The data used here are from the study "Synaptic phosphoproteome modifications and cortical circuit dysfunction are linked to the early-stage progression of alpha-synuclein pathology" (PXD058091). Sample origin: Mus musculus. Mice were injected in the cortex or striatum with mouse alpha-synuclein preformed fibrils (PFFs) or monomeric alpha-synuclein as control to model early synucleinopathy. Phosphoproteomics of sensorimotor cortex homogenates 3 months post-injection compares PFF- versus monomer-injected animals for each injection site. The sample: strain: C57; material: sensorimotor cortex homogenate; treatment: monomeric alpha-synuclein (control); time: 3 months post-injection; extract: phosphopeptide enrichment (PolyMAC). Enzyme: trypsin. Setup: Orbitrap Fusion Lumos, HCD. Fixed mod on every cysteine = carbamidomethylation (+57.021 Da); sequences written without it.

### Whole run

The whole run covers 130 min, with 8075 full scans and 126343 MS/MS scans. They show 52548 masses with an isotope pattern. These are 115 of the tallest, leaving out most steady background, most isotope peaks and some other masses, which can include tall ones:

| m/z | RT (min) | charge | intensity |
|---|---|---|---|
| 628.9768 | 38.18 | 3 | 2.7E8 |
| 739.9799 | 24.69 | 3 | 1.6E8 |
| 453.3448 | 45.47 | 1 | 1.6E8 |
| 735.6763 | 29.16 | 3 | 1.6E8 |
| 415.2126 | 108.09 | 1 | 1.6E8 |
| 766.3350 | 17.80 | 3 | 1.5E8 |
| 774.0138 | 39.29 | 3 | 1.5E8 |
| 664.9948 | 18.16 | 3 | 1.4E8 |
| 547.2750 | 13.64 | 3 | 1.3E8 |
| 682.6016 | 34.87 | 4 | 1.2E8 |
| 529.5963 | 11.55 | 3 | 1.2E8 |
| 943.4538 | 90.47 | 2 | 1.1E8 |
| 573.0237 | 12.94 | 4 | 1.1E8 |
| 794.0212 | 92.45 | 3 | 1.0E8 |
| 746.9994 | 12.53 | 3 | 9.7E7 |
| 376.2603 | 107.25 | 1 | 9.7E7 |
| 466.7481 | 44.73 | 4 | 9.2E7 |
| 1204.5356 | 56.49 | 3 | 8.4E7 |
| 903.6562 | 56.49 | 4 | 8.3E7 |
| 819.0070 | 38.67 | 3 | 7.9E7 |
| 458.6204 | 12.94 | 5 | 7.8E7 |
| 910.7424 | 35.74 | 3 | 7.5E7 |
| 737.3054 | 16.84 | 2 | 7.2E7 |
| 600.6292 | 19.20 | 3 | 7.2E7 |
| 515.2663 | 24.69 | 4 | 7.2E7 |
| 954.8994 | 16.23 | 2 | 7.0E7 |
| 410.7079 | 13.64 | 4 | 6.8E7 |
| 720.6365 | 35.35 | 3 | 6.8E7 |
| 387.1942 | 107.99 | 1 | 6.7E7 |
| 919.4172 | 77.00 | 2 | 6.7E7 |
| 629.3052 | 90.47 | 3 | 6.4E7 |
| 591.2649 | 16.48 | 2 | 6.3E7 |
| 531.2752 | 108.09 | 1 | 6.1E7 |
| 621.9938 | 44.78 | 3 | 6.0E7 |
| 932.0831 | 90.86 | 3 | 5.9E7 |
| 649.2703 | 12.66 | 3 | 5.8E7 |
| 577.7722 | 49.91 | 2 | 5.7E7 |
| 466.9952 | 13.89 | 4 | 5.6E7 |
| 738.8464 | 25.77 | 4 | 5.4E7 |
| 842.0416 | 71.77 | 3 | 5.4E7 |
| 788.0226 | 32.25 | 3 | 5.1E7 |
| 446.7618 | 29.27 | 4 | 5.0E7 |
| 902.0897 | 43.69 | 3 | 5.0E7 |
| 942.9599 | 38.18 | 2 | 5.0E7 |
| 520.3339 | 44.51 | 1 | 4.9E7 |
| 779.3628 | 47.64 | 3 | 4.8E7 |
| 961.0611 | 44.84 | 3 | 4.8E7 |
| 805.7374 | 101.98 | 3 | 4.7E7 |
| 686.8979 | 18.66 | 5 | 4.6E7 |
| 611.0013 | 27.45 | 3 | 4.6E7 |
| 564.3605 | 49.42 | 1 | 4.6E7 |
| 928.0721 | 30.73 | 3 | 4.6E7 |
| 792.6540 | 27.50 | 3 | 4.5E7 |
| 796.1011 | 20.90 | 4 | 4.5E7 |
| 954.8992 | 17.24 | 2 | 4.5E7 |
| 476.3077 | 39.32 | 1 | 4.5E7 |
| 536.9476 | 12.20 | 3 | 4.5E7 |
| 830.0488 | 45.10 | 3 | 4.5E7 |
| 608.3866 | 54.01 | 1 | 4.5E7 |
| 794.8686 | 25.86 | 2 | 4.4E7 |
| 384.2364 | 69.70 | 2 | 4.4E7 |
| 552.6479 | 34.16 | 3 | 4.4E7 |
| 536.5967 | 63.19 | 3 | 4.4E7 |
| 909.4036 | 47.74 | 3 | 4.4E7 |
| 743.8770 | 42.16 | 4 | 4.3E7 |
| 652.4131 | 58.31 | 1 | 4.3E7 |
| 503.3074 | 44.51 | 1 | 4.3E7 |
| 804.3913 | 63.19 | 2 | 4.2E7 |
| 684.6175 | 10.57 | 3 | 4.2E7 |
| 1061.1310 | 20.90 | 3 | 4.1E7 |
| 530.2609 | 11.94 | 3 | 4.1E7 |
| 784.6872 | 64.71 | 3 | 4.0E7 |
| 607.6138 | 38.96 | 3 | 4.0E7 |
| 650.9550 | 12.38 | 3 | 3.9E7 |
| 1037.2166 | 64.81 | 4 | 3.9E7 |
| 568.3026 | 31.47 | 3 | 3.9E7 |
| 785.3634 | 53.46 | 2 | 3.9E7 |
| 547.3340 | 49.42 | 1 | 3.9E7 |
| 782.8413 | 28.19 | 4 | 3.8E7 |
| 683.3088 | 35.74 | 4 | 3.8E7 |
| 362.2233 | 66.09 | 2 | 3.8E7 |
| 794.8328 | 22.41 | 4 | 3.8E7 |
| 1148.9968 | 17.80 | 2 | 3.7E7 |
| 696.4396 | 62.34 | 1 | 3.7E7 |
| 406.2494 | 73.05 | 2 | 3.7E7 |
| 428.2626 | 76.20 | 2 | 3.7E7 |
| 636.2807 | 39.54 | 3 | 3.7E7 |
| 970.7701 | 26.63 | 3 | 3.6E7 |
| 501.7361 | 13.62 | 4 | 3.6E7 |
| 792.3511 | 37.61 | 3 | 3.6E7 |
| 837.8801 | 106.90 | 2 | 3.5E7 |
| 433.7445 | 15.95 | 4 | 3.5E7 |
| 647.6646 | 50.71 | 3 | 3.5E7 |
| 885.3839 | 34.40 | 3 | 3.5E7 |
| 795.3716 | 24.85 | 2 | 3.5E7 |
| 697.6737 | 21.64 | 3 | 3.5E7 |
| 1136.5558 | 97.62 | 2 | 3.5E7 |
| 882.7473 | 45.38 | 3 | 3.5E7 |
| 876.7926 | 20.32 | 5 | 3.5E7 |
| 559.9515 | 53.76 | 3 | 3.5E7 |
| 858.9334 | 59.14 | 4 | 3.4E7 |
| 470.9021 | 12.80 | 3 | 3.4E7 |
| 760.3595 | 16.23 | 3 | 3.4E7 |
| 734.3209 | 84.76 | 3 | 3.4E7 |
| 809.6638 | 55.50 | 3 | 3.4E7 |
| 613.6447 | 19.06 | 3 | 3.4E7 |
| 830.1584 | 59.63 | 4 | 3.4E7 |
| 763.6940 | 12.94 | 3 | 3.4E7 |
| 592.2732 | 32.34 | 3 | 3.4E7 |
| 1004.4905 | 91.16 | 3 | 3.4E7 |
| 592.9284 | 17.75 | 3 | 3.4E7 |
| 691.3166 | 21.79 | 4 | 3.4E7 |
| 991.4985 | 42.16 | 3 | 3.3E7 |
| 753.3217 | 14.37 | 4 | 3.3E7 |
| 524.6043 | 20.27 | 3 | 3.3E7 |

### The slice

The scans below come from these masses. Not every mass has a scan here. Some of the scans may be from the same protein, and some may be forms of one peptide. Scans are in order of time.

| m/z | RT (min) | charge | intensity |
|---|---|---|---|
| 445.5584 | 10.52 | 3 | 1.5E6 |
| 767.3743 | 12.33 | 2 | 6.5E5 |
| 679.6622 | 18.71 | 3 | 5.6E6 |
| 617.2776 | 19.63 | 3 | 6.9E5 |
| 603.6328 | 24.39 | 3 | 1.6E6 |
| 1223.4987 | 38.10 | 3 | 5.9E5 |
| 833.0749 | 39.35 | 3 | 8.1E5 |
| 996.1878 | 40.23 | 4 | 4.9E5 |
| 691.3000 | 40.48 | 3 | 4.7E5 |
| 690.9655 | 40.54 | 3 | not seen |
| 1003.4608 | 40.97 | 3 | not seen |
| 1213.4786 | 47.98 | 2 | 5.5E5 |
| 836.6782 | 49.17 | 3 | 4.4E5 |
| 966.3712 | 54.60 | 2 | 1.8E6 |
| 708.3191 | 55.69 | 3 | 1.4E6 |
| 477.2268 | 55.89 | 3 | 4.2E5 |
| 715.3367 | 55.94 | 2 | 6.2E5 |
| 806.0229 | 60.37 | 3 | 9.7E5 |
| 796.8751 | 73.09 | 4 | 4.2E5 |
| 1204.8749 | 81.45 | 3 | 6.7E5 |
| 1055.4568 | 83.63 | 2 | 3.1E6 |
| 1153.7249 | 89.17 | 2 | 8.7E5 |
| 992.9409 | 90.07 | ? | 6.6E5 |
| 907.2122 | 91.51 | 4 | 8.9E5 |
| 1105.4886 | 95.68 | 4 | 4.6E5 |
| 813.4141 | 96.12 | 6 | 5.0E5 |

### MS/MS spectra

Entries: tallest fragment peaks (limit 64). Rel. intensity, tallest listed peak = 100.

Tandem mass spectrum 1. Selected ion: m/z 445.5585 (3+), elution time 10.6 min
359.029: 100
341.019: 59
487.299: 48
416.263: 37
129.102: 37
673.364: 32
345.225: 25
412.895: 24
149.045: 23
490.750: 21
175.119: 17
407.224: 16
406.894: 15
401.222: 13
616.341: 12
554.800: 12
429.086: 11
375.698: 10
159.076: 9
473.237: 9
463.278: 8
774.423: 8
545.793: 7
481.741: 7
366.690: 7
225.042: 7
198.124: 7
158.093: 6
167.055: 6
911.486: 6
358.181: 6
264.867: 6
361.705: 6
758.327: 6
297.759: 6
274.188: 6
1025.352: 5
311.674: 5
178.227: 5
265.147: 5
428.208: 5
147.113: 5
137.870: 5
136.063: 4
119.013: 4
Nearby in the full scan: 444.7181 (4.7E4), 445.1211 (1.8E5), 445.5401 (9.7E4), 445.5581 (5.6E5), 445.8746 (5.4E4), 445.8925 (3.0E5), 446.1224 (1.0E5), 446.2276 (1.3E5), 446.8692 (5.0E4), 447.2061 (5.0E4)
Plausible peptides:
#1 KKS[+79.9663]HTGEAAAVR | fairly confident, 95%
#2 KKSHT[+79.9663]GEAAAVR | doubtful, 5%
Protein: Bcl-2-like protein 13 (Bcl2l13, P59017)
Fragment annotation for the leading candidate: 175.119 y1, 274.188 y2, 345.225 y3, 416.263 y4, 487.299 y5, 616.341 y6, 673.364 y7, 129.102 b2(2+), 158.093 y1-NH3, 490.750 y10-H3PO4(2+), 554.800 y11-H3PO4(2+), 463.278 b4-H3PO4, 375.698 b7-H3PO4(2+), 412.895 p-H3PO4(3+), 159.076 internal TG

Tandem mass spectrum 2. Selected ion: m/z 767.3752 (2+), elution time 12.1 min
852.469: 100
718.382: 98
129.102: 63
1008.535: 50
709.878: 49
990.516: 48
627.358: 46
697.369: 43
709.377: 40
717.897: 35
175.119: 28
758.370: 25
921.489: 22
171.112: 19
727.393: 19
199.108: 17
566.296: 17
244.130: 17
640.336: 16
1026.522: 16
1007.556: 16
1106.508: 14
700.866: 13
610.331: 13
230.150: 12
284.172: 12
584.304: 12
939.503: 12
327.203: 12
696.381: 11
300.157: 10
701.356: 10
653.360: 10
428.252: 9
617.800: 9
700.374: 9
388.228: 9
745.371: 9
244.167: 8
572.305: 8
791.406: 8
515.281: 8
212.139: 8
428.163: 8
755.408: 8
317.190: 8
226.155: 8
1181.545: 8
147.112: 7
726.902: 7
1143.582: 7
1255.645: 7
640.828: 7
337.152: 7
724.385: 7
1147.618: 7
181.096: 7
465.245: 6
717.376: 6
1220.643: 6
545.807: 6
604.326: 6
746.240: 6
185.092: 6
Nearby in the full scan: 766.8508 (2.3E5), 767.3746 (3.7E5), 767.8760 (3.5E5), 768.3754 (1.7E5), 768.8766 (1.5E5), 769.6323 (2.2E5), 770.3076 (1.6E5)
Plausible peptides:
#1 TPTKSS[+79.9663]PQPAAAAAR | fairly confident, 95%
Protein: RIKEN cDNA B630019K06 gene (B630019K06Rik, Q7TNS5)
Fragment annotation: 175.119 y1, 317.190 y3, 388.228 y4, 627.358 y7, 755.408 y8, 852.469 y9, 1106.508 y11, 617.800 y12(2+), 199.108 b2, 300.157 b3, 428.252 b4, 515.281 b5, 610.331 y7-NH3, 921.489 y10-H3PO4, 1008.535 y11-H3PO4, 181.096 b2-H2O, 584.304 b6-H3PO4, 171.112 a2, 718.382 p-H3PO4(2+), 758.370 p-H2O(2+), 212.139 internal TK-H2O, 230.150 internal TK, 327.203 internal PTK, 465.245 internal PQPAA

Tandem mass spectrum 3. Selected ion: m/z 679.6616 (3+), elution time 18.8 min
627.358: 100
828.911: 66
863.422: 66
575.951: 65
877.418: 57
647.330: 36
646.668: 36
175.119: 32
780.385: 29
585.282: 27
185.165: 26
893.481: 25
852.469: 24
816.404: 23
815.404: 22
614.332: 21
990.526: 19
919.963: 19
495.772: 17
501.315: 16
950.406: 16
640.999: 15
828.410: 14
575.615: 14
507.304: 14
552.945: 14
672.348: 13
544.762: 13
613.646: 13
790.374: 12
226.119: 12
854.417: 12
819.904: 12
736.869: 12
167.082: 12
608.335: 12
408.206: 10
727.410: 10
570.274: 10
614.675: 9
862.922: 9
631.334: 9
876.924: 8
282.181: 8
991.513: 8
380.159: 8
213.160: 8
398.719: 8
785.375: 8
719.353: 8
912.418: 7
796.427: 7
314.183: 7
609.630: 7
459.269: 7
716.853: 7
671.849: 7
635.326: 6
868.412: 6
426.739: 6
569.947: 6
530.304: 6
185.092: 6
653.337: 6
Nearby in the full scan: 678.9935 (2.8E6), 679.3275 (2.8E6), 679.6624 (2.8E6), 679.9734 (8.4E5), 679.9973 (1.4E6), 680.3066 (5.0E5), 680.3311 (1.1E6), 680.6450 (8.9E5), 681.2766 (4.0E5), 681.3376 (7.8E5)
Plausible peptides:
#1 LPGRT[+79.9663]PTKSS[+79.9663]PQPAAAAAR | tentative, 40%
#2 LPGRT[+79.9663]PT[+79.9663]KSSPQPAAAAAR | doubtful, 30%
#3 LPGRT[+79.9663]PTKS[+79.9663]SPQPAAAAAR | doubtful, 15%
Protein: RIKEN cDNA B630019K06 gene (B630019K06Rik, Q7TNS5)
Fragment annotation for the leading candidate: 175.119 y1, 459.269 y5, 530.304 y6, 627.358 y7, 314.183 y7(2+), 852.469 y9, 426.739 y9(2+), 716.853 y14(2+), 507.304 b5-H3PO4, 785.375 b7-H2O

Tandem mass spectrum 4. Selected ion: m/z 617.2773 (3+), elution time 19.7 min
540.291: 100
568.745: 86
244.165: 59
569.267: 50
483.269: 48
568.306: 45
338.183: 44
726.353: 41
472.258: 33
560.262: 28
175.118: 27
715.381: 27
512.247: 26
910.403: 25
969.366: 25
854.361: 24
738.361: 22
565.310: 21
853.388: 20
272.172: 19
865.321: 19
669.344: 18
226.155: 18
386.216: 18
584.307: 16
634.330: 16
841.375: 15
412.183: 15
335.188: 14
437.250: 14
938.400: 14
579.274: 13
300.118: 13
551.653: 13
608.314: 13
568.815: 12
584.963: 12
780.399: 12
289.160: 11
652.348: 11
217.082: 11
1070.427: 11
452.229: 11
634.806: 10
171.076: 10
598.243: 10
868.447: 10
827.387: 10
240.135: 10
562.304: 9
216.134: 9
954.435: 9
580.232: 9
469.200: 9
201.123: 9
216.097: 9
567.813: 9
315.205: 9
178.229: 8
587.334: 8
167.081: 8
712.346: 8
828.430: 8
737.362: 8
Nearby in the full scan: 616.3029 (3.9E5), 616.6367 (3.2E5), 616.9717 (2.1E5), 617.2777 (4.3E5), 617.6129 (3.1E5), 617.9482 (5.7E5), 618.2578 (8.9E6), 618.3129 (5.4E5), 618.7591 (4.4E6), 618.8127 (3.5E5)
Plausible peptides:
#1 LSHVQSQTN[+0.9840]GGT[+79.9663]SPMPK | fairly confident, 85%
#2 none of these | doubtful, 15%
Protein: Leucine-rich repeat and fibronectin type-III domain-containing protein 4 (Lrfn4, Q80XU8)
Fragment annotation: 244.165 y2, 472.258 y4, 969.366 y9, 1070.427 y10, 201.123 b2, 338.183 b3, 437.250 b4, 565.310 b5, 652.348 b6, 780.399 b7, 226.155 y2-H2O, 634.330 b6-H2O

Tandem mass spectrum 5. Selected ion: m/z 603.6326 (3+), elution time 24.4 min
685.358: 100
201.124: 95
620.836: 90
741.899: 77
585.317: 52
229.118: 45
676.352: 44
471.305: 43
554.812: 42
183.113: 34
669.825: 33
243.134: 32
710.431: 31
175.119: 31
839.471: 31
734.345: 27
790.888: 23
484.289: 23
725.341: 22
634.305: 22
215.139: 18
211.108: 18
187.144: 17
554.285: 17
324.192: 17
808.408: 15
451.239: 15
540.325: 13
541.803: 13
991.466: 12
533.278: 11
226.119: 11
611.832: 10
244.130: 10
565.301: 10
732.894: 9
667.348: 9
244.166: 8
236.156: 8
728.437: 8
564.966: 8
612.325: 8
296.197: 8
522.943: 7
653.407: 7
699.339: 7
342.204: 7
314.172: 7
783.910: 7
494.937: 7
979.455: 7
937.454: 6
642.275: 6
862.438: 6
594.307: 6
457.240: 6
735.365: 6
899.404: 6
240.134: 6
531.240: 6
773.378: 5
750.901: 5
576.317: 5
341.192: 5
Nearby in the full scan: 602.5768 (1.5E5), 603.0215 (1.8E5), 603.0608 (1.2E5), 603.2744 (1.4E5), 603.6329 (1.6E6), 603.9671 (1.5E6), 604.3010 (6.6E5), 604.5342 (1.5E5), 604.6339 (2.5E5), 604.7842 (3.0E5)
Plausible peptides:
#1 EVIEASDKEGLS[+79.9663]PAKR | confident, 99%
Protein: Serine/threonine-protein kinase PRP4 homolog (Prp4k, Q61136)
Fragment annotation: 175.119 y1, 471.305 y4, 236.156 y4(2+), 808.408 y7, 937.454 y8, 533.278 y9(2+), 634.305 y11(2+), 669.825 y12(2+), 734.345 y13(2+), 790.888 y14(2+), 229.118 b2, 342.204 b3, 540.325 y5-H3PO4, 653.407 y6-H3PO4, 710.431 y7-H3PO4, 839.471 y8-H3PO4, 484.289 y9-H3PO4(2+), 541.803 y10-H3PO4(2+), 585.317 y11-H3PO4(2+), 620.836 y12-H3PO4(2+), 685.358 y13-H3PO4(2+), 725.341 y13-H2O(2+), 741.899 y14-H3PO4(2+), 211.108 b2-H2O, 324.192 b3-H2O, 201.124 a2, 215.139 internal IE-CO, 243.134 internal IE, 244.130 internal DK, 314.172 internal IEA

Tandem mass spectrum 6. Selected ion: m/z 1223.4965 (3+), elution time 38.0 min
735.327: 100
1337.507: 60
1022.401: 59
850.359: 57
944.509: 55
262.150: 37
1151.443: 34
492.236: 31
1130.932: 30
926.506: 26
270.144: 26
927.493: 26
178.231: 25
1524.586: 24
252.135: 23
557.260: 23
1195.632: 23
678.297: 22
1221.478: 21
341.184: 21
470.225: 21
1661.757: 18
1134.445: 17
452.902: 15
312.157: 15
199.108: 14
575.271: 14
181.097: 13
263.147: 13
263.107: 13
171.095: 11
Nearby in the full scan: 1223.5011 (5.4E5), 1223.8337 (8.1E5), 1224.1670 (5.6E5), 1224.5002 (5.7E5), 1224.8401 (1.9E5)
Plausible peptides:
#1 LSESSALKQPAT[+79.9663]PTAAESS[+79.9663]EGEGEEGDDGGETESR | doubtful, 35%
#2 LSESSALKQPAT[+79.9663]PTAAES[+79.9663]SEGEGEEGDDGGETESR | doubtful, 25%
#3 LSESSALKQPAT[+79.9663]PT[+79.9663]AAESSEGEGEEGDDGGETESR | doubtful, 15%
#4 LSESSALKQPATPTAAES[+79.9663]S[+79.9663]EGEGEEGDDGGETESR | doubtful, 5%
#5 none of these | doubtful, 20%
Protein: ATPase WRNIP1 (Wrnip1, Q91XU0)
Fragment annotation for the leading candidate: 262.150 y2, 492.236 y4, 678.297 y6, 735.327 y7, 850.359 y8, 1022.401 y10, 1151.443 y11, 1337.507 y13, 575.271 b6, 944.509 b9, 1524.586 b30(2+), 312.157 b3-H2O, 557.260 b6-H2O, 926.506 b9-H2O, 927.493 b9-NH3, 1195.632 b12-H3PO4, 181.097 internal PT-H2O, 199.108 internal PT, 252.135 internal PTA-H2O, 270.144 internal PTA, 341.184 internal PTAA, 470.225 internal PTAAE

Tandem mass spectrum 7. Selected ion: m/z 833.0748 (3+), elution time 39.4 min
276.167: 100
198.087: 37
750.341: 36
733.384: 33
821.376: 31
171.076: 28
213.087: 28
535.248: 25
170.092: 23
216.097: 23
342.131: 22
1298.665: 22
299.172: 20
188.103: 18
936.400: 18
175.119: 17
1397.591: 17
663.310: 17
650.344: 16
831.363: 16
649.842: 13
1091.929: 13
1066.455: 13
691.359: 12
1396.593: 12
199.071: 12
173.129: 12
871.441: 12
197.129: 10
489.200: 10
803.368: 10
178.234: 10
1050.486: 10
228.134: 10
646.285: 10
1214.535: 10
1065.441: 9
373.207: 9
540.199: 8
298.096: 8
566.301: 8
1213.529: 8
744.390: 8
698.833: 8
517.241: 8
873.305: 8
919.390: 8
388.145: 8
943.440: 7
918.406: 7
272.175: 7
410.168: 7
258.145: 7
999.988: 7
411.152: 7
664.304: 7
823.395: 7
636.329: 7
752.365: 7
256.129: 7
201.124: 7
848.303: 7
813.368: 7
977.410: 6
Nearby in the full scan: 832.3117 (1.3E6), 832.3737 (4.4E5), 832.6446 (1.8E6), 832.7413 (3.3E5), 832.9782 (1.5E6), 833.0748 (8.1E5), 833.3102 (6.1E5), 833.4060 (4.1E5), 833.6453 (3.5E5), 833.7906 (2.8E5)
Plausible peptides:
#1 GLVVT[+79.9663]GGT[+79.9663]RGRAGIVRPGS[+79.9663]PPPR | doubtful, 30%
#2 VPGSAEGQLEPETAAEEVERRSR | doubtful, 20%
#3 none of these | tentative, 50%
Protein: Uncharacterized protein (2610005M20Rik, Q9CT35), if the peptide is right
Fragment annotation for the leading candidate: 175.119 y1, 272.175 y2, 943.440 y8, 664.304 b7, 1214.535 b11, 646.285 b7-H2O

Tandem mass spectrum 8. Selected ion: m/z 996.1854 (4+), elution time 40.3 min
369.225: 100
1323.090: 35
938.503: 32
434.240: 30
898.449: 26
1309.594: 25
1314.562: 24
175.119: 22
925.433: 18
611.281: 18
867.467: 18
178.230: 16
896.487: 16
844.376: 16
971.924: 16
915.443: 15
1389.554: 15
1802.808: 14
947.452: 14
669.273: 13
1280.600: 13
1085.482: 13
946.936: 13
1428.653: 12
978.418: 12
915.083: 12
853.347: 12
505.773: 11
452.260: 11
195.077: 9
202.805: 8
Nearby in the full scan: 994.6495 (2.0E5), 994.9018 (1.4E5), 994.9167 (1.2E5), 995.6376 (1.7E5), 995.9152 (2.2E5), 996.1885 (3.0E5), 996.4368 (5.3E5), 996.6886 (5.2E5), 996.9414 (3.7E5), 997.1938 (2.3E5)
Plausible peptides:
#1 TVRPEVNAAASSDEVCDGDREKEEPPS[+79.9663]PVETT[+79.9663]PPR | tentative, 45%
#2 none of these | tentative, 55%
Protein: Lysine-specific demethylase PHF2 (Phf2, Q9WTU0), if the peptide is right
Fragment annotation: 175.119 y1, 369.225 y3, 669.273 y11(2+), 867.467 b8, 434.240 b8(2+), 938.503 b9, 1323.090 b24(2+), 452.260 y4-H3PO4, 978.418 b19-H2O(2+), 1314.562 b24-NH3(2+)

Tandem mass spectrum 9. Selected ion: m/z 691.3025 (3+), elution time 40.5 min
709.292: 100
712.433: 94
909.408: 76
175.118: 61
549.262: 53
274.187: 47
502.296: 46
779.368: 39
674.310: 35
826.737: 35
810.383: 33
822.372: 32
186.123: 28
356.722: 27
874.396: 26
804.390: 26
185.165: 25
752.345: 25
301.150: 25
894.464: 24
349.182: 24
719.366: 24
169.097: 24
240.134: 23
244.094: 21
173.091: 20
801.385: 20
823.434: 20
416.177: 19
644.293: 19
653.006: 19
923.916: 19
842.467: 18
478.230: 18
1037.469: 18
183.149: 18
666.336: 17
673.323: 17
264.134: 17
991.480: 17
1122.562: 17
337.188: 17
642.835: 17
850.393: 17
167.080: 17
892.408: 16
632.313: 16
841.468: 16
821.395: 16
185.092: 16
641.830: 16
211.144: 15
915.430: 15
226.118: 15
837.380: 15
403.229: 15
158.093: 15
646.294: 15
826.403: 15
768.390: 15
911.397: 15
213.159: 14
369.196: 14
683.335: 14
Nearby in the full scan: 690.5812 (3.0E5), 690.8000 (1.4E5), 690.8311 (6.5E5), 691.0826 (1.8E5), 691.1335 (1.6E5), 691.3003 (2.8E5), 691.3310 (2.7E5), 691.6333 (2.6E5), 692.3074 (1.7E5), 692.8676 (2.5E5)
Plausible peptides:
#1 TAQDPGIS[+79.9663]PSQSLCAESSR as its M+1 isotope | fairly confident, 90%
#2 TAQDPGISPS[+79.9663]QSLCAESSR as its M+1 isotope | doubtful, 10%
Protein: Cerebral cavernous malformations protein 2 homolog (Ccm2, Q8K2Y9)
Fragment annotation for the leading candidate: 175.118 y1, 349.182 y3, 478.230 y4, 549.262 y5, 709.292 y6, 822.372 y7, 909.408 y8, 1037.469 y9, 173.091 b2, 301.150 b3, 416.177 b4, 683.335 b7, 158.093 y1-NH3, 779.368 y15-H3PO4(2+)

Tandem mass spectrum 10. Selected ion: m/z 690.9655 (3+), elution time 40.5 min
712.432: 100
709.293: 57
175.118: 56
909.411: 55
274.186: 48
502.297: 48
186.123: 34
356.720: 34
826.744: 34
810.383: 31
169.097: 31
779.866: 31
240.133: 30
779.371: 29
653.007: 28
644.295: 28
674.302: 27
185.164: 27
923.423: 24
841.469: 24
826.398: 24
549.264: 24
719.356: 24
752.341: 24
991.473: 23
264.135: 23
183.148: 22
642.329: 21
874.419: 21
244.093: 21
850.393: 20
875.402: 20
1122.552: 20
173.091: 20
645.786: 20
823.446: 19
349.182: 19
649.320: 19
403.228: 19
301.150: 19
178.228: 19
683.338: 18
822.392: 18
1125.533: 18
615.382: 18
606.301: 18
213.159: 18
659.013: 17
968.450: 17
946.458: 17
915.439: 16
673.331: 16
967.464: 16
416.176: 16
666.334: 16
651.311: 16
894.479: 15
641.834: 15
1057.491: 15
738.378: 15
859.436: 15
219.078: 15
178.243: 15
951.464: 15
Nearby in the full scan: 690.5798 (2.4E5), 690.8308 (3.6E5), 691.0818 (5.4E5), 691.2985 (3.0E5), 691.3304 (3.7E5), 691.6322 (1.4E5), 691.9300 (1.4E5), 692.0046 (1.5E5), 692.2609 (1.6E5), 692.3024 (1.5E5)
Plausible peptides:
#1 TAQDPGIS[+79.9663]PSQSLCAESSR | fairly confident, 85%
#2 TAQDPGISPS[+79.9663]QSLCAESSR | doubtful, 15%
Protein: Cerebral cavernous malformations protein 2 homolog (Ccm2, Q8K2Y9)
Fragment annotation for the leading candidate: 175.118 y1, 349.182 y3, 549.264 y5, 709.293 y6, 909.411 y8, 173.091 b2, 301.150 b3, 416.176 b4, 683.338 b7, 645.786 y12-H3PO4(2+), 779.371 y15-H3PO4(2+), 779.866 y15-H3PO4(2+) 13C

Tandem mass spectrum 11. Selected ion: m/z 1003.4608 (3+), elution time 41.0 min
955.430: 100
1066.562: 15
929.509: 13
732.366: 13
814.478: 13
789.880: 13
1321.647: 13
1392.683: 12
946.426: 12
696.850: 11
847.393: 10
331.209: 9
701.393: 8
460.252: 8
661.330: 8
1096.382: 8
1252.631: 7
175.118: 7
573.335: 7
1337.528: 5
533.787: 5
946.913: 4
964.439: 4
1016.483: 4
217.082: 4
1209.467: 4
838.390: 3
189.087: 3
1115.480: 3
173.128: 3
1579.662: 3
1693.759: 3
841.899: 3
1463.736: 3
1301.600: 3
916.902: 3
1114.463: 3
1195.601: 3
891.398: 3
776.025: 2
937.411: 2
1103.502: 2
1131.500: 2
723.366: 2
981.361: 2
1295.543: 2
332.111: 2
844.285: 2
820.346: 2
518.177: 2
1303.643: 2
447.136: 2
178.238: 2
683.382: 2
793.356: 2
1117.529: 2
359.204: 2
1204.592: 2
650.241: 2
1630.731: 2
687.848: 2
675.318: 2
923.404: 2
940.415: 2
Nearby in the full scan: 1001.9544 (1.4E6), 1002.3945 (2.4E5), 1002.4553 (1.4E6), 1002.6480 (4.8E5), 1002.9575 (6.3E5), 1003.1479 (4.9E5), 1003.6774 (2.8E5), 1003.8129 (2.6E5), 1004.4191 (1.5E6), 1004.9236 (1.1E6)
Plausible peptides:
#1 KILAPDMFTES[+79.9663]DDM[+15.9949]FAAYFDSARLR as its M+2 isotope | doubtful, 20%
#2 KILAPDMFT[+79.9663]ESDDM[+15.9949]FAAYFDSARLR as its M+2 isotope | doubtful, 5%
#3 none of these | leaning, 75%
Protein: Serine/threonine-protein kinase PRP4 homolog (Prp4k, Q61136), if the peptide is right
Fragment annotation for the leading candidate: 175.118 y1, 359.204 y6(2+), 1463.736 y12, 732.366 y12(2+), 789.880 y13(2+), 1693.759 y14, 847.393 y14(2+), 723.366 y12-H2O(2+), 838.390 y14-H2O(2+), 946.426 y16-H3PO4(2+)

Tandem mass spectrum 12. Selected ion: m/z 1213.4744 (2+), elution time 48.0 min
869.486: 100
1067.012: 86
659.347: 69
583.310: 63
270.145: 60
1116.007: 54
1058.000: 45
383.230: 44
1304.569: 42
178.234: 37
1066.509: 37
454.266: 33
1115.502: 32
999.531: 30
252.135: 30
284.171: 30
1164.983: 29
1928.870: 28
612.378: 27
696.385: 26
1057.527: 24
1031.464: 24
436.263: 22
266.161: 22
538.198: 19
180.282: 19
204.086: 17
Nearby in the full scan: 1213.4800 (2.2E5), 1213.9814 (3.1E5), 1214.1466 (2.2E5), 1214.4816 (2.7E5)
Plausible peptides:
#1 APTLAELDS[+79.9663]S[+79.9663]DS[+79.9663]EEEKSLHK | leaning, 65%
#2 APTLAELDS[+79.9663]SDS[+79.9663]EEEKS[+79.9663]LHK | doubtful, 10%
#3 APTLAELDS[+79.9663]S[+79.9663]DSEEEKS[+79.9663]LHK | doubtful, 5%
#4 none of these | doubtful, 20%
Protein: Protein spire homolog 1 (Spire1, Q52KF3), if the peptide is right
Fragment annotation for the leading candidate: 284.171 y2, 612.378 y5, 270.145 b3, 383.230 b4, 454.266 b5, 583.310 b6, 696.385 b7, 266.161 y2-H2O, 252.135 b3-H2O, 436.263 b5-H2O

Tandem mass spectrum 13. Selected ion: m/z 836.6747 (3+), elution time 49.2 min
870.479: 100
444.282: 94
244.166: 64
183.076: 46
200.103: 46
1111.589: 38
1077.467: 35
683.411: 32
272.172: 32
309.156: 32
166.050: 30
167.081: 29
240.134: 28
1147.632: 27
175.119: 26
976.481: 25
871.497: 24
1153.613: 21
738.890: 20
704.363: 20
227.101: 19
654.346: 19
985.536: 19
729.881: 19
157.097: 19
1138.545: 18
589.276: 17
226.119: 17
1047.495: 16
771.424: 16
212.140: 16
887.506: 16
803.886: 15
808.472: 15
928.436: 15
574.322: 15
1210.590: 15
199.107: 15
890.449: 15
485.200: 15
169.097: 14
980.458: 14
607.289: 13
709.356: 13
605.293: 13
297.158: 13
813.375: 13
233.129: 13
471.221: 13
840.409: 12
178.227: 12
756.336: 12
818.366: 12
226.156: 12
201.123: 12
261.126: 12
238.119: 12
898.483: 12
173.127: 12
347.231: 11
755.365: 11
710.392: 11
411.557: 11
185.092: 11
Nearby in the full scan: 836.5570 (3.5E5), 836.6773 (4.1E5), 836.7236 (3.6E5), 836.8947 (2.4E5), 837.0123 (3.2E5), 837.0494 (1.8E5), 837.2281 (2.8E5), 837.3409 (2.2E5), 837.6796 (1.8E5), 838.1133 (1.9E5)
Plausible peptides:
#1 GSLDS[+79.9663]DNDDSDCPYSEKVPSIK | tentative, 50%
#2 GS[+79.9663]LDSDNDDSDCPYSEKVPSIK | doubtful, 30%
#3 GSLDSDNDDS[+79.9663]DCPYSEKVPSIK | doubtful, 5%
Protein: Electrogenic sodium bicarbonate cotransporter 1 (Slc4a4, O88343)
Fragment annotation for the leading candidate: 347.231 y3, 444.282 y4, 887.506 y8, 1147.632 y10, 574.322 y10(2+), 654.346 y11(2+), 755.365 y13(2+), 870.479 y8-NH3, 803.886 y14-H2O(2+), 240.134 b3-H2O, 605.293 internal PYSEK, 704.363 internal PYSEKV

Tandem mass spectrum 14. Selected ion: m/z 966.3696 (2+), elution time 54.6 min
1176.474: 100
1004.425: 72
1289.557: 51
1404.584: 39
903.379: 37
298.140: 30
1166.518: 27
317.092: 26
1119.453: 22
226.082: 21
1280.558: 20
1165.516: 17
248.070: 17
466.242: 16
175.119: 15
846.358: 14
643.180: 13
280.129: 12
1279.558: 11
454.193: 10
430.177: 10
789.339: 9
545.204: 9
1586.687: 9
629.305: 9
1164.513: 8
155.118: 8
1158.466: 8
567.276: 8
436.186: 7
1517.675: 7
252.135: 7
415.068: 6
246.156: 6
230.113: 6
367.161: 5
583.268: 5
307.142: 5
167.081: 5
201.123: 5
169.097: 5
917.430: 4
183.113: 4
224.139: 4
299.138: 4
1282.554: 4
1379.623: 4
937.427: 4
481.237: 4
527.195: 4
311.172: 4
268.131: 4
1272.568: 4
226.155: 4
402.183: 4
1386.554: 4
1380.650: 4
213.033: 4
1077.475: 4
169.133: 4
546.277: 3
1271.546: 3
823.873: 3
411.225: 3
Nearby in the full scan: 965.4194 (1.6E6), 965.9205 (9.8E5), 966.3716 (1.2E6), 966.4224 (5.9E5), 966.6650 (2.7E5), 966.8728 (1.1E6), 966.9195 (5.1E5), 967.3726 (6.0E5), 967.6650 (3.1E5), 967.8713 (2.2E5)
Plausible peptides:
#1 SCS[+79.9663]LDLGDTGGCYGYAR | confident, 98%
Protein: Leucine-rich repeat and fibronectin type-III domain-containing protein 4 (Lrfn4, Q80XU8)
Fragment annotation: 175.119 y1, 246.156 y2, 466.242 y4, 629.305 y5, 789.339 y6, 846.358 y7, 903.379 y8, 1004.425 y9, 1119.453 y10, 1176.474 y11, 1289.557 y12, 1404.584 y13, 1517.675 y14, 248.070 b2, 415.068 b3, 643.180 b5, 1158.466 y11-H2O, 1271.546 y12-H2O, 1586.687 y15-H3PO4, 317.092 b3-H3PO4, 430.177 b4-H3PO4, 545.204 b5-H3PO4

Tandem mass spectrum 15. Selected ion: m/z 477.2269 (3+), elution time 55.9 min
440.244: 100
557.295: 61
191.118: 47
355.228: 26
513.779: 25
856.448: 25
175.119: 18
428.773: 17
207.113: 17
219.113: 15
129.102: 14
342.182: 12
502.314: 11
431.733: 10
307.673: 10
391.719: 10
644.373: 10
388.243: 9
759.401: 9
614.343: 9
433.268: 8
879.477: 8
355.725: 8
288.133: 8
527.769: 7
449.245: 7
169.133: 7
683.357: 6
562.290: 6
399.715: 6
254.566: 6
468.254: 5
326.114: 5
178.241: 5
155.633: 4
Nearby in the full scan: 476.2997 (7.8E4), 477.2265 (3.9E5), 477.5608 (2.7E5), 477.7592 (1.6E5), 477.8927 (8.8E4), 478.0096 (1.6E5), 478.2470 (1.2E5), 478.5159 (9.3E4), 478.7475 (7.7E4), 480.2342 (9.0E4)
Plausible peptides:
#1 AFSFPVS[+79.9663]PERGR | confident, 99%
Protein: Dapper homolog 3 (Dact3, Q0PHV7)
Fragment annotation: 175.119 y1, 388.243 y3, 614.343 y5, 307.673 y5(2+), 219.113 b2, 683.357 y6-H3PO4, 342.182 y6-H3PO4(2+), 391.719 y7-H3PO4(2+), 879.477 y8-H3PO4, 440.244 y8-H3PO4(2+), 513.779 y9-H3PO4(2+), 557.295 y10-H3PO4(2+), 288.133 b3-H2O, 191.118 a2

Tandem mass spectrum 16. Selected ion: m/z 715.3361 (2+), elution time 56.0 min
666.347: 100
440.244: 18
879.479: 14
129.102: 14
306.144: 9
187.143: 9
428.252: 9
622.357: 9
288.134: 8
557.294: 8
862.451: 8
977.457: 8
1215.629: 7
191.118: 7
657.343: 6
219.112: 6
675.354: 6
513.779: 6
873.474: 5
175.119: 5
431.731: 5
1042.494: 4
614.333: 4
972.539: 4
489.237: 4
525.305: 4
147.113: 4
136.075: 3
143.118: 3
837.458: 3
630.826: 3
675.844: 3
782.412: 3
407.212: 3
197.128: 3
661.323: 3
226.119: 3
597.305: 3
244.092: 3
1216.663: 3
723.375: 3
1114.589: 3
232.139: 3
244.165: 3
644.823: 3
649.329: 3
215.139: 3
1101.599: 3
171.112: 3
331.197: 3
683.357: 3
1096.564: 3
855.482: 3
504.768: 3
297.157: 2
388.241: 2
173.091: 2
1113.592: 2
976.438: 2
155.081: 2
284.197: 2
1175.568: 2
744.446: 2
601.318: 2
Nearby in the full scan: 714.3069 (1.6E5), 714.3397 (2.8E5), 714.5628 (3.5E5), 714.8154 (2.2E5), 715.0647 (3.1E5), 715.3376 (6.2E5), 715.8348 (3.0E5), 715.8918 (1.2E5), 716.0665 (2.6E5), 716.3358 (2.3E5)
Same neutral mass as scan 15, in a different charge state and at about the same time. Recurring here: scan 15's b2, y1, y3 and y5.
Plausible peptides:
#1 AFSFPVS[+79.9663]PERGR | confident, 99%
Protein: Dapper homolog 3 (Dact3, Q0PHV7)
Fragment annotation: 175.119 y1, 232.139 y2, 388.241 y3, 614.333 y5, 977.457 y8, 489.237 y8(2+), 219.112 b2, 306.144 b3, 649.329 b6, 597.305 y5-NH3, 683.357 y6-H3PO4, 782.412 y7-H3PO4, 879.479 y8-H3PO4, 440.244 y8-H3PO4(2+), 513.779 y9-H3PO4(2+), 1113.592 y10-H3PO4, 557.294 y10-H3PO4(2+), 630.826 y11-H3PO4(2+), 288.134 b3-H2O, 191.118 a2, 666.347 p-H3PO4(2+), 197.128 internal PV, 1114.589 y10-H3PO4 13C

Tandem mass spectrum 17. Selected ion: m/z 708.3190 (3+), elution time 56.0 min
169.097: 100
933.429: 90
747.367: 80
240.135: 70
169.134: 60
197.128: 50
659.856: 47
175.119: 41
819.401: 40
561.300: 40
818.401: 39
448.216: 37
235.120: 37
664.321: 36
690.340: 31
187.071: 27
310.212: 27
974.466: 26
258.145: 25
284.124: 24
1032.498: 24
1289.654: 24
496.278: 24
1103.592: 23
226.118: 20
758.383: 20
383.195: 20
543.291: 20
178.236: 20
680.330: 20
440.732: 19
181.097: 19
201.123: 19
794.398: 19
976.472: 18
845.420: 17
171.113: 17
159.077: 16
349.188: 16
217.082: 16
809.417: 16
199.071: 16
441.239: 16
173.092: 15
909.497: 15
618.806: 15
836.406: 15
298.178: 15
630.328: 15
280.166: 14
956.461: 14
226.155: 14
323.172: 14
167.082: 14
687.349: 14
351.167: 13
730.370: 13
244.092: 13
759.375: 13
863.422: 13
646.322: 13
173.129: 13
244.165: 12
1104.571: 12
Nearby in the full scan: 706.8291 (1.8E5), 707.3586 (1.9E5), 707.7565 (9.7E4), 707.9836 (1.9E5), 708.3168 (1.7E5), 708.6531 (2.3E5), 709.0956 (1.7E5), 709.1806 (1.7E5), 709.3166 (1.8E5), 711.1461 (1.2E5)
Plausible peptides:
#1 SS[+79.9663]PPPLSGASEVDAGELGSER as its M+1 isotope | tentative, 60%
#2 S[+79.9663]SPPPLSGASEVDAGELGSER as its M+1 isotope | doubtful, 15%
#3 SSPPPLSGAS[+79.9663]EVDAGELGSER as its M+1 isotope | doubtful, 10%
#4 SSPPPLS[+79.9663]GASEVDAGELGSER as its M+1 isotope | doubtful, 5%
Protein: Protein C-mannosyl-transferase DPY19L1 (Dpy19l1, A6X919)
Fragment annotation for the leading candidate: 175.119 y1, 448.216 y4, 561.300 y5, 690.340 y6, 747.367 y7, 818.401 y8, 933.429 y9, 1032.498 y10, 543.291 y5-H2O, 351.167 b4-H3PO4, 863.422 b10-H3PO4, 240.135 internal LSG-H2O, 244.092 internal DAG, 258.145 internal LSG, 280.166 internal PLS-H2O, 298.178 internal PLS, 819.401 y8 13C

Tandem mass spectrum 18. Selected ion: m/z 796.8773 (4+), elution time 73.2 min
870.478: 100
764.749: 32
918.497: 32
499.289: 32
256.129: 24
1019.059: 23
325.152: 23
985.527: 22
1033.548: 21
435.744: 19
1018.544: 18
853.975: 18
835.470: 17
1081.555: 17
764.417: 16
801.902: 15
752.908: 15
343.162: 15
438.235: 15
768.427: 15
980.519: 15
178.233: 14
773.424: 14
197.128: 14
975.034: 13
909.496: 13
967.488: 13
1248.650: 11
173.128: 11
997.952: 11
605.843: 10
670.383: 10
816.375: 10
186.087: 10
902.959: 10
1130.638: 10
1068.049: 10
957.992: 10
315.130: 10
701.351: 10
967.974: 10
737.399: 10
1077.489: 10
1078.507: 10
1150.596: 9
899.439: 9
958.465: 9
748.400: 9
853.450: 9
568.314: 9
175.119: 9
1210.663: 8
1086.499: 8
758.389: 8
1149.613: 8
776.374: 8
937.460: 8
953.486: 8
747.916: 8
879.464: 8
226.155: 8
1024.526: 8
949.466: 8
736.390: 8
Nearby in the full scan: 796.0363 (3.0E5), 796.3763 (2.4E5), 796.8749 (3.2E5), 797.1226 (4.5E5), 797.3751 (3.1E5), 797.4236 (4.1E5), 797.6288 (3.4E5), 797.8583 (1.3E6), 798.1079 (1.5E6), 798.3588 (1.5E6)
Plausible peptides:
#1 ISDLGNKTS[+79.9663]PMSHSFANFHYPGVQNLSR | doubtful, 30%
#2 IS[+79.9663]DLGNKTSPMSHSFANFHYPGVQNLSR | doubtful, 15%
#3 ISDLGNKTSPMS[+79.9663]HSFANFHYPGVQNLSR | doubtful, 10%
#4 none of these | tentative, 45%
Protein: WD repeat-containing protein 47 (Wdr47, Q8CGF6), if the peptide is right
Fragment annotation for the leading candidate: 175.119 y1, 773.424 y7, 870.478 y8, 435.744 y8(2+), 1033.548 y9, 937.460 y16(2+), 853.450 y8-NH3, 1086.499 y19-NH3(2+), 173.128 a2

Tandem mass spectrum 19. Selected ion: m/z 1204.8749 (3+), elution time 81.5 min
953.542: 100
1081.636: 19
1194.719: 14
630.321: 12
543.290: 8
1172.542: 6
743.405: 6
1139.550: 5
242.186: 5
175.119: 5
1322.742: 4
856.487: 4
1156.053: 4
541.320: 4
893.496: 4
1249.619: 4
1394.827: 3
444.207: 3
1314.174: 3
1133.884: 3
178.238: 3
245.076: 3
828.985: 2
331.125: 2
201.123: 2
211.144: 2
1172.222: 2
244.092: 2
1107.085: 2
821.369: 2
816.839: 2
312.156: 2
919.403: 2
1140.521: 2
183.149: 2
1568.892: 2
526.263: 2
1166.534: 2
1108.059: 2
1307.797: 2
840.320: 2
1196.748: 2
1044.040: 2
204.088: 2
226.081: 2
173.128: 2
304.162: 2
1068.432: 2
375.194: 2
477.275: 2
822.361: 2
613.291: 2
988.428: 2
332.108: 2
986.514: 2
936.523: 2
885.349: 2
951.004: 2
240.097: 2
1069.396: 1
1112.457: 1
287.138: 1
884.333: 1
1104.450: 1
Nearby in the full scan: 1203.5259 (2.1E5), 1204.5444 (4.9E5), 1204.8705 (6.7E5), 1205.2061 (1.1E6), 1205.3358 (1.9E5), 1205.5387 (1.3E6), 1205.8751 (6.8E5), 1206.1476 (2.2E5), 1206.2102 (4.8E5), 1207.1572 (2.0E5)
Plausible peptides:
#1 ISENYS[+79.9663]DKSDVENADES[+79.9663]SSSILKPLISPAAER as its M+1 isotope | doubtful, 25%
#2 ISENYS[+79.9663]DKS[+79.9663]DVENADESSSSILKPLISPAAER as its M+1 isotope | doubtful, 20%
#3 ISENYSDKS[+79.9663]DVENADES[+79.9663]SSSILKPLISPAAER as its M+1 isotope | doubtful, 15%
#4 ISENY[+79.9663]SDKS[+79.9663]DVENADESSSSILKPLISPAAER as its M+1 isotope | doubtful, 5%
#5 none of these | doubtful, 35%
Protein: Electrogenic sodium bicarbonate cotransporter 1 (Slc4a4, O88343), if the peptide is right
Fragment annotation for the leading candidate: 175.119 y1, 304.162 y2, 375.194 y3, 543.290 y5, 630.321 y6, 743.405 y7, 856.487 y8, 953.542 y9, 477.275 y9(2+), 1081.636 y10, 541.320 y10(2+), 1194.719 y11, 1307.797 y12, 1394.827 y13, 1568.892 y15, 201.123 b2, 444.207 b4, 287.138 y2-NH3, 526.263 y5-NH3, 613.291 y6-NH3, 936.523 y9-NH3, 312.156 b3-H2O, 919.403 b8-H3PO4, 173.128 a2, 183.149 internal PL-CO, 211.144 internal PL, 226.081 internal EN-H2O, 242.186 internal LK, 244.092 internal EN, 245.076 internal DE, 331.125 internal SEN

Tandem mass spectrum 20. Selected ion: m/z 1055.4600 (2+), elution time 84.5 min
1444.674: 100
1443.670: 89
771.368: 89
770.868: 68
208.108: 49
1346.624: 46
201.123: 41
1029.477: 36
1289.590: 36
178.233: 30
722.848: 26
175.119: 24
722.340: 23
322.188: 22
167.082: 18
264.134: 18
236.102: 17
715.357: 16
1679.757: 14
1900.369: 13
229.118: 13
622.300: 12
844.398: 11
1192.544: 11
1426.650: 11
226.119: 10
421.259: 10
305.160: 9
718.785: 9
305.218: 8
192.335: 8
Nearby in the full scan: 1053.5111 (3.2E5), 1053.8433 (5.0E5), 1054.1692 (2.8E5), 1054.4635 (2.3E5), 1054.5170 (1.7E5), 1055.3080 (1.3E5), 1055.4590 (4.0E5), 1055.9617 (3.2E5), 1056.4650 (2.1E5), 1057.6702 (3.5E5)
Plausible peptides:
#1 DLSSS[+79.9663]PPGPYGQEMYVFR | leaning, 65%
#2 DLSS[+79.9663]SPPGPYGQEMYVFR | doubtful, 20%
#3 DLS[+79.9663]SSPPGPYGQEMYVFR | doubtful, 15%
Protein: 5'-AMP-activated protein kinase subunit beta-2 (Prkab2, Q6PAM0)
Fragment annotation for the leading candidate: 175.119 y1, 322.188 y2, 421.259 y3, 715.357 y5, 844.398 y6, 1029.477 y8, 1192.544 y9, 1289.590 y10, 1346.624 y11, 1443.670 y12, 722.340 y12(2+), 770.868 y13(2+), 229.118 b2, 305.160 y2-NH3, 1426.650 y12-NH3, 201.123 a2, 722.848 y12(2+) 13C, 771.368 y13(2+) 13C, 1444.674 y12 13C

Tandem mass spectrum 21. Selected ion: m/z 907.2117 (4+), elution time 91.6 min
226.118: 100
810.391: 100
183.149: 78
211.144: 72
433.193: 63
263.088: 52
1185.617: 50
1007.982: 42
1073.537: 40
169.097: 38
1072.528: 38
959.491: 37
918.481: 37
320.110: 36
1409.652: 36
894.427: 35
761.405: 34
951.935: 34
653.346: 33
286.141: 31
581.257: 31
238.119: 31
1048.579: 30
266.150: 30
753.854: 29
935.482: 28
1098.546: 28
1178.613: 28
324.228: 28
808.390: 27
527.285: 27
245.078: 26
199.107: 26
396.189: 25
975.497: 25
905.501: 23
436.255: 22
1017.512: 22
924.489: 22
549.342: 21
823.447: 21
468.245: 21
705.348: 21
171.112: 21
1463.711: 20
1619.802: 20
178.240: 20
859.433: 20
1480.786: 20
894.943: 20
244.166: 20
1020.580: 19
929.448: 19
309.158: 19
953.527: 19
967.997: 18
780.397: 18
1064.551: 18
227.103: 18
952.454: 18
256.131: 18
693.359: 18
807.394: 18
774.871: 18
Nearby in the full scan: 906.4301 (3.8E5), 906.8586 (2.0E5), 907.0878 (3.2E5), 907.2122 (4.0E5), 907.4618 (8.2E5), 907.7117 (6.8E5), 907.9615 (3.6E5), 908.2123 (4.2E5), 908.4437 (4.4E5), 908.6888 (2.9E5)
Plausible peptides:
#1 LPPAPCIRPGGS[+79.9663]PPAAPASASLPQPILSNQGILGDE | fairly confident, 90%
Protein: Isoform 6 of Nischarin (Nisch, Q80TM9-6) (or a close relative)
Fragment annotation: 263.088 y2, 320.110 y3, 433.193 y4, 1480.786 y14, 211.144 b2, 905.501 b8, 774.871 b15(2+), 1619.802 b16, 810.391 b16(2+), 894.427 b18(2+), 1073.537 b22(2+), 245.078 y2-H2O, 1463.711 y14-NH3, 1185.617 b12-H3PO4, 761.405 b16-H3PO4(2+), 929.448 b19-NH3(2+), 924.489 b20-H3PO4(2+), 967.997 b21-H3PO4(2+), 1007.982 b21-H2O(2+), 183.149 a2, 238.119 internal PAS-H2O, 256.131 internal PAS, 266.150 internal PPA, 286.141 internal LGD, 324.228 internal PIL, 436.255 internal LPQP, 527.285 internal PASASL, 549.342 internal PQPIL

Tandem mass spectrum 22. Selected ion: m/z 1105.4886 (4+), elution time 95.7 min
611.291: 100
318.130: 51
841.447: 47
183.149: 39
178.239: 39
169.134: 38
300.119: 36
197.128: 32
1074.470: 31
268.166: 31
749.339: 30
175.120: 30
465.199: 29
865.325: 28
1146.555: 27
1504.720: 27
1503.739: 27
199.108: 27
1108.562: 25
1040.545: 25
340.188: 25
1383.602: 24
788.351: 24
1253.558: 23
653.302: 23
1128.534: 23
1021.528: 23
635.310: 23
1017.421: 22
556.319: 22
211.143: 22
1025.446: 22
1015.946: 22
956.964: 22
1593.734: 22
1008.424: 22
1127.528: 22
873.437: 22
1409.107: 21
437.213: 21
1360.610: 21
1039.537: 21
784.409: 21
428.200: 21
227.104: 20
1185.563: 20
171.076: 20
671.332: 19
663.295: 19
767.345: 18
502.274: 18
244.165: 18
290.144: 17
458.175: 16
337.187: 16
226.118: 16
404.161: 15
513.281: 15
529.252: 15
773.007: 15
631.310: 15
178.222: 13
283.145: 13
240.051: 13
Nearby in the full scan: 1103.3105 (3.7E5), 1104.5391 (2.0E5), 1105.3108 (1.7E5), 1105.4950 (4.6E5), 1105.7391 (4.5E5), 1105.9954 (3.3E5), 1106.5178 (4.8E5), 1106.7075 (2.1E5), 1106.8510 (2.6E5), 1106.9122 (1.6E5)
Plausible peptides:
#1 TSEFPTPLFSGPLEPVACGSVISEGS[+79.9663]PLTEQEESS[+79.9663]PSHDR as its M+1 isotope | tentative, 45%
#2 TSEFPTPLFSGPLEPVACGSVIS[+79.9663]EGSPLTEQEESS[+79.9663]PSHDR as its M+1 isotope | doubtful, 25%
#3 TSEFPTPLFSGPLEPVACGS[+79.9663]VISEGSPLTEQEESS[+79.9663]PSHDR as its M+1 isotope | doubtful, 5%
#4 TSEFPTPLFSGPLEPVACGSVISEGS[+79.9663]PLTEQEES[+79.9663]SPSHDR as its M+1 isotope | doubtful, 5%
#5 none of these | doubtful, 20%
Protein: SRSF protein kinase 2 (Srpk2, O54781)
Fragment annotation for the leading candidate: 175.120 y1, 290.144 y2, 611.291 y5, 865.325 y7, 318.130 b3, 465.199 b4, 663.295 b6, 873.437 b8, 1503.739 b14, 767.345 y7-H3PO4, 1409.107 y26-H3PO4(2+), 171.076 b2-H2O, 300.119 b3-H2O, 1146.555 b11-H2O, 268.166 internal GPL, 340.188 internal PLE, 404.161 internal CGSV, 428.200 internal PVAC

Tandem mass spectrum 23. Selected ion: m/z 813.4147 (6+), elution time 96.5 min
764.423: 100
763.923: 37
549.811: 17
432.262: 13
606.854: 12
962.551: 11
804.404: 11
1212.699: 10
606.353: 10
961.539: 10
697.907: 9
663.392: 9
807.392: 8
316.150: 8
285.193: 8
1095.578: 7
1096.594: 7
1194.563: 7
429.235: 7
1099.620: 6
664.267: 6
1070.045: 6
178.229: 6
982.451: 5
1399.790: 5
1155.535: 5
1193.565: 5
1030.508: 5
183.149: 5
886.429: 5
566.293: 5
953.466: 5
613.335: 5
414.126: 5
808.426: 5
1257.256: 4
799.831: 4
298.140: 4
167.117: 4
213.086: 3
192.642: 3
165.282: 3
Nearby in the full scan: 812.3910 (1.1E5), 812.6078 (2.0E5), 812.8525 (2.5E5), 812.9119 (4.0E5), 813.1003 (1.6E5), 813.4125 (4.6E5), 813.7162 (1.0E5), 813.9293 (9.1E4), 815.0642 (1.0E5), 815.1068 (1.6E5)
Plausible peptides: no peptide assigned

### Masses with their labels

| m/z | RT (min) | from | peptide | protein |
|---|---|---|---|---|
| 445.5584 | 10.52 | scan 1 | KKS[+79.9663]HTGEAAAVR (site uncertain) | Bcl2l13 |
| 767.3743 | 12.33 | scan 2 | TPTKSS[+79.9663]PQPAAAAAR | RIKEN cDNA B630019K06 gene (Q7TNS5) |
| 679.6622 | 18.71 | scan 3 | LPGRT[+79.9663]PTKSS[+79.9663]PQPAAAAAR (site uncertain) | RIKEN cDNA B630019K06 gene (Q7TNS5) |
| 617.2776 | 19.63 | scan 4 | LSHVQSQTN[+0.9840]GGT[+79.9663]SPMPK | Lrfn4 |
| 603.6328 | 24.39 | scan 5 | EVIEASDKEGLS[+79.9663]PAKR | Prp4k |
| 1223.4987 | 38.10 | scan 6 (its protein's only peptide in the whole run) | LSESSALKQPAT[+79.9663]PTAAESS[+79.9663]EGEGEEGDDGGETESR (site uncertain) | Wrnip1 (rests on one peptide) |
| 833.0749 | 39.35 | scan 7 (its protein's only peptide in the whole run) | GLVVT[+79.9663]GGT[+79.9663]RGRAGIVRPGS[+79.9663]PPPR (only a guess) | Uncharacterized protein (Q9CT35), if the peptide is right (rests on one peptide) |
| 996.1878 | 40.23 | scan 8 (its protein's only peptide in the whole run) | TVRPEVNAAASSDEVCDGDREKEEPPS[+79.9663]PVETT[+79.9663]PPR (only a guess) | Phf2, if the peptide is right (rests on one peptide) |
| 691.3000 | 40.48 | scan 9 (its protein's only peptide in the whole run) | TAQDPGIS[+79.9663]PSQSLCAESSR as its M+1 isotope (site uncertain) | Ccm2 (rests on one peptide) |
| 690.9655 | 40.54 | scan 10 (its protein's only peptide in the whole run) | TAQDPGIS[+79.9663]PSQSLCAESSR (site uncertain) | Ccm2 (rests on one peptide) |
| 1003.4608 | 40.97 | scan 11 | KILAPDMFTES[+79.9663]DDM[+15.9949]FAAYFDSARLR as its M+2 isotope (only a guess) | Prp4k, if the peptide is right |
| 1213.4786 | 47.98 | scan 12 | APTLAELDS[+79.9663]S[+79.9663]DS[+79.9663]EEEKSLHK (uncertain) | Spire1, if the peptide is right |
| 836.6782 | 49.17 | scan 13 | GSLDS[+79.9663]DNDDSDCPYSEKVPSIK (site uncertain) | Slc4a4 |
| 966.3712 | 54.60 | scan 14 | SCS[+79.9663]LDLGDTGGCYGYAR | Lrfn4 |
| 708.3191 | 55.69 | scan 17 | SS[+79.9663]PPPLSGASEVDAGELGSER as its M+1 isotope (site uncertain) | Dpy19l1 |
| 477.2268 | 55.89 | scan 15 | AFSFPVS[+79.9663]PERGR | Dact3 |
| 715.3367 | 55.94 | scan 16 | AFSFPVS[+79.9663]PERGR | Dact3 |
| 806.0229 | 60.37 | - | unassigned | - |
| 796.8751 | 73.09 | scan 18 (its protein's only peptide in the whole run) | ISDLGNKTS[+79.9663]PMSHSFANFHYPGVQNLSR (only a guess) | Wdr47, if the peptide is right (rests on one peptide) |
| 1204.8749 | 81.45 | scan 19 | ISENYS[+79.9663]DKSDVENADES[+79.9663]SSSILKPLISPAAER as its M+1 isotope (only a guess) | Slc4a4, if the peptide is right |
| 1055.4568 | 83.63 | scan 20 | DLSSS[+79.9663]PPGPYGQEMYVFR (site uncertain) | Prkab2 |
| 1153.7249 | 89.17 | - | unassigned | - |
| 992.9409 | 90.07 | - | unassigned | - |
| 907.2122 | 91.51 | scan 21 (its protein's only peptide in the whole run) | LPPAPCIRPGGS[+79.9663]PPAAPASASLPQPILSNQGILGDE | Nisch (or a close relative) (rests on one peptide) |
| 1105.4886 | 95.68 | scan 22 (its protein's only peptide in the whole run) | TSEFPTPLFSGPLEPVACGSVISEGS[+79.9663]PLTEQEESS[+79.9663]PSHDR as its M+1 isotope (site uncertain) | Srpk2 (rests on one peptide) |
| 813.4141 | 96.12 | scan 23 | unassigned | - |

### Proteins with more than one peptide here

- Scans 2 and 3: 2 peptides of RIKEN cDNA B630019K06 gene (B630019K06Rik, Q7TNS5). These scans cover residues 33-51 of its 333 residues.
- Scans 4 and 14: 2 peptides of Leucine-rich repeat and fibronectin type-III domain-containing protein 4 (Lrfn4, Q80XU8). These scans cover residues 553-569 and 583-599 of its 636 residues.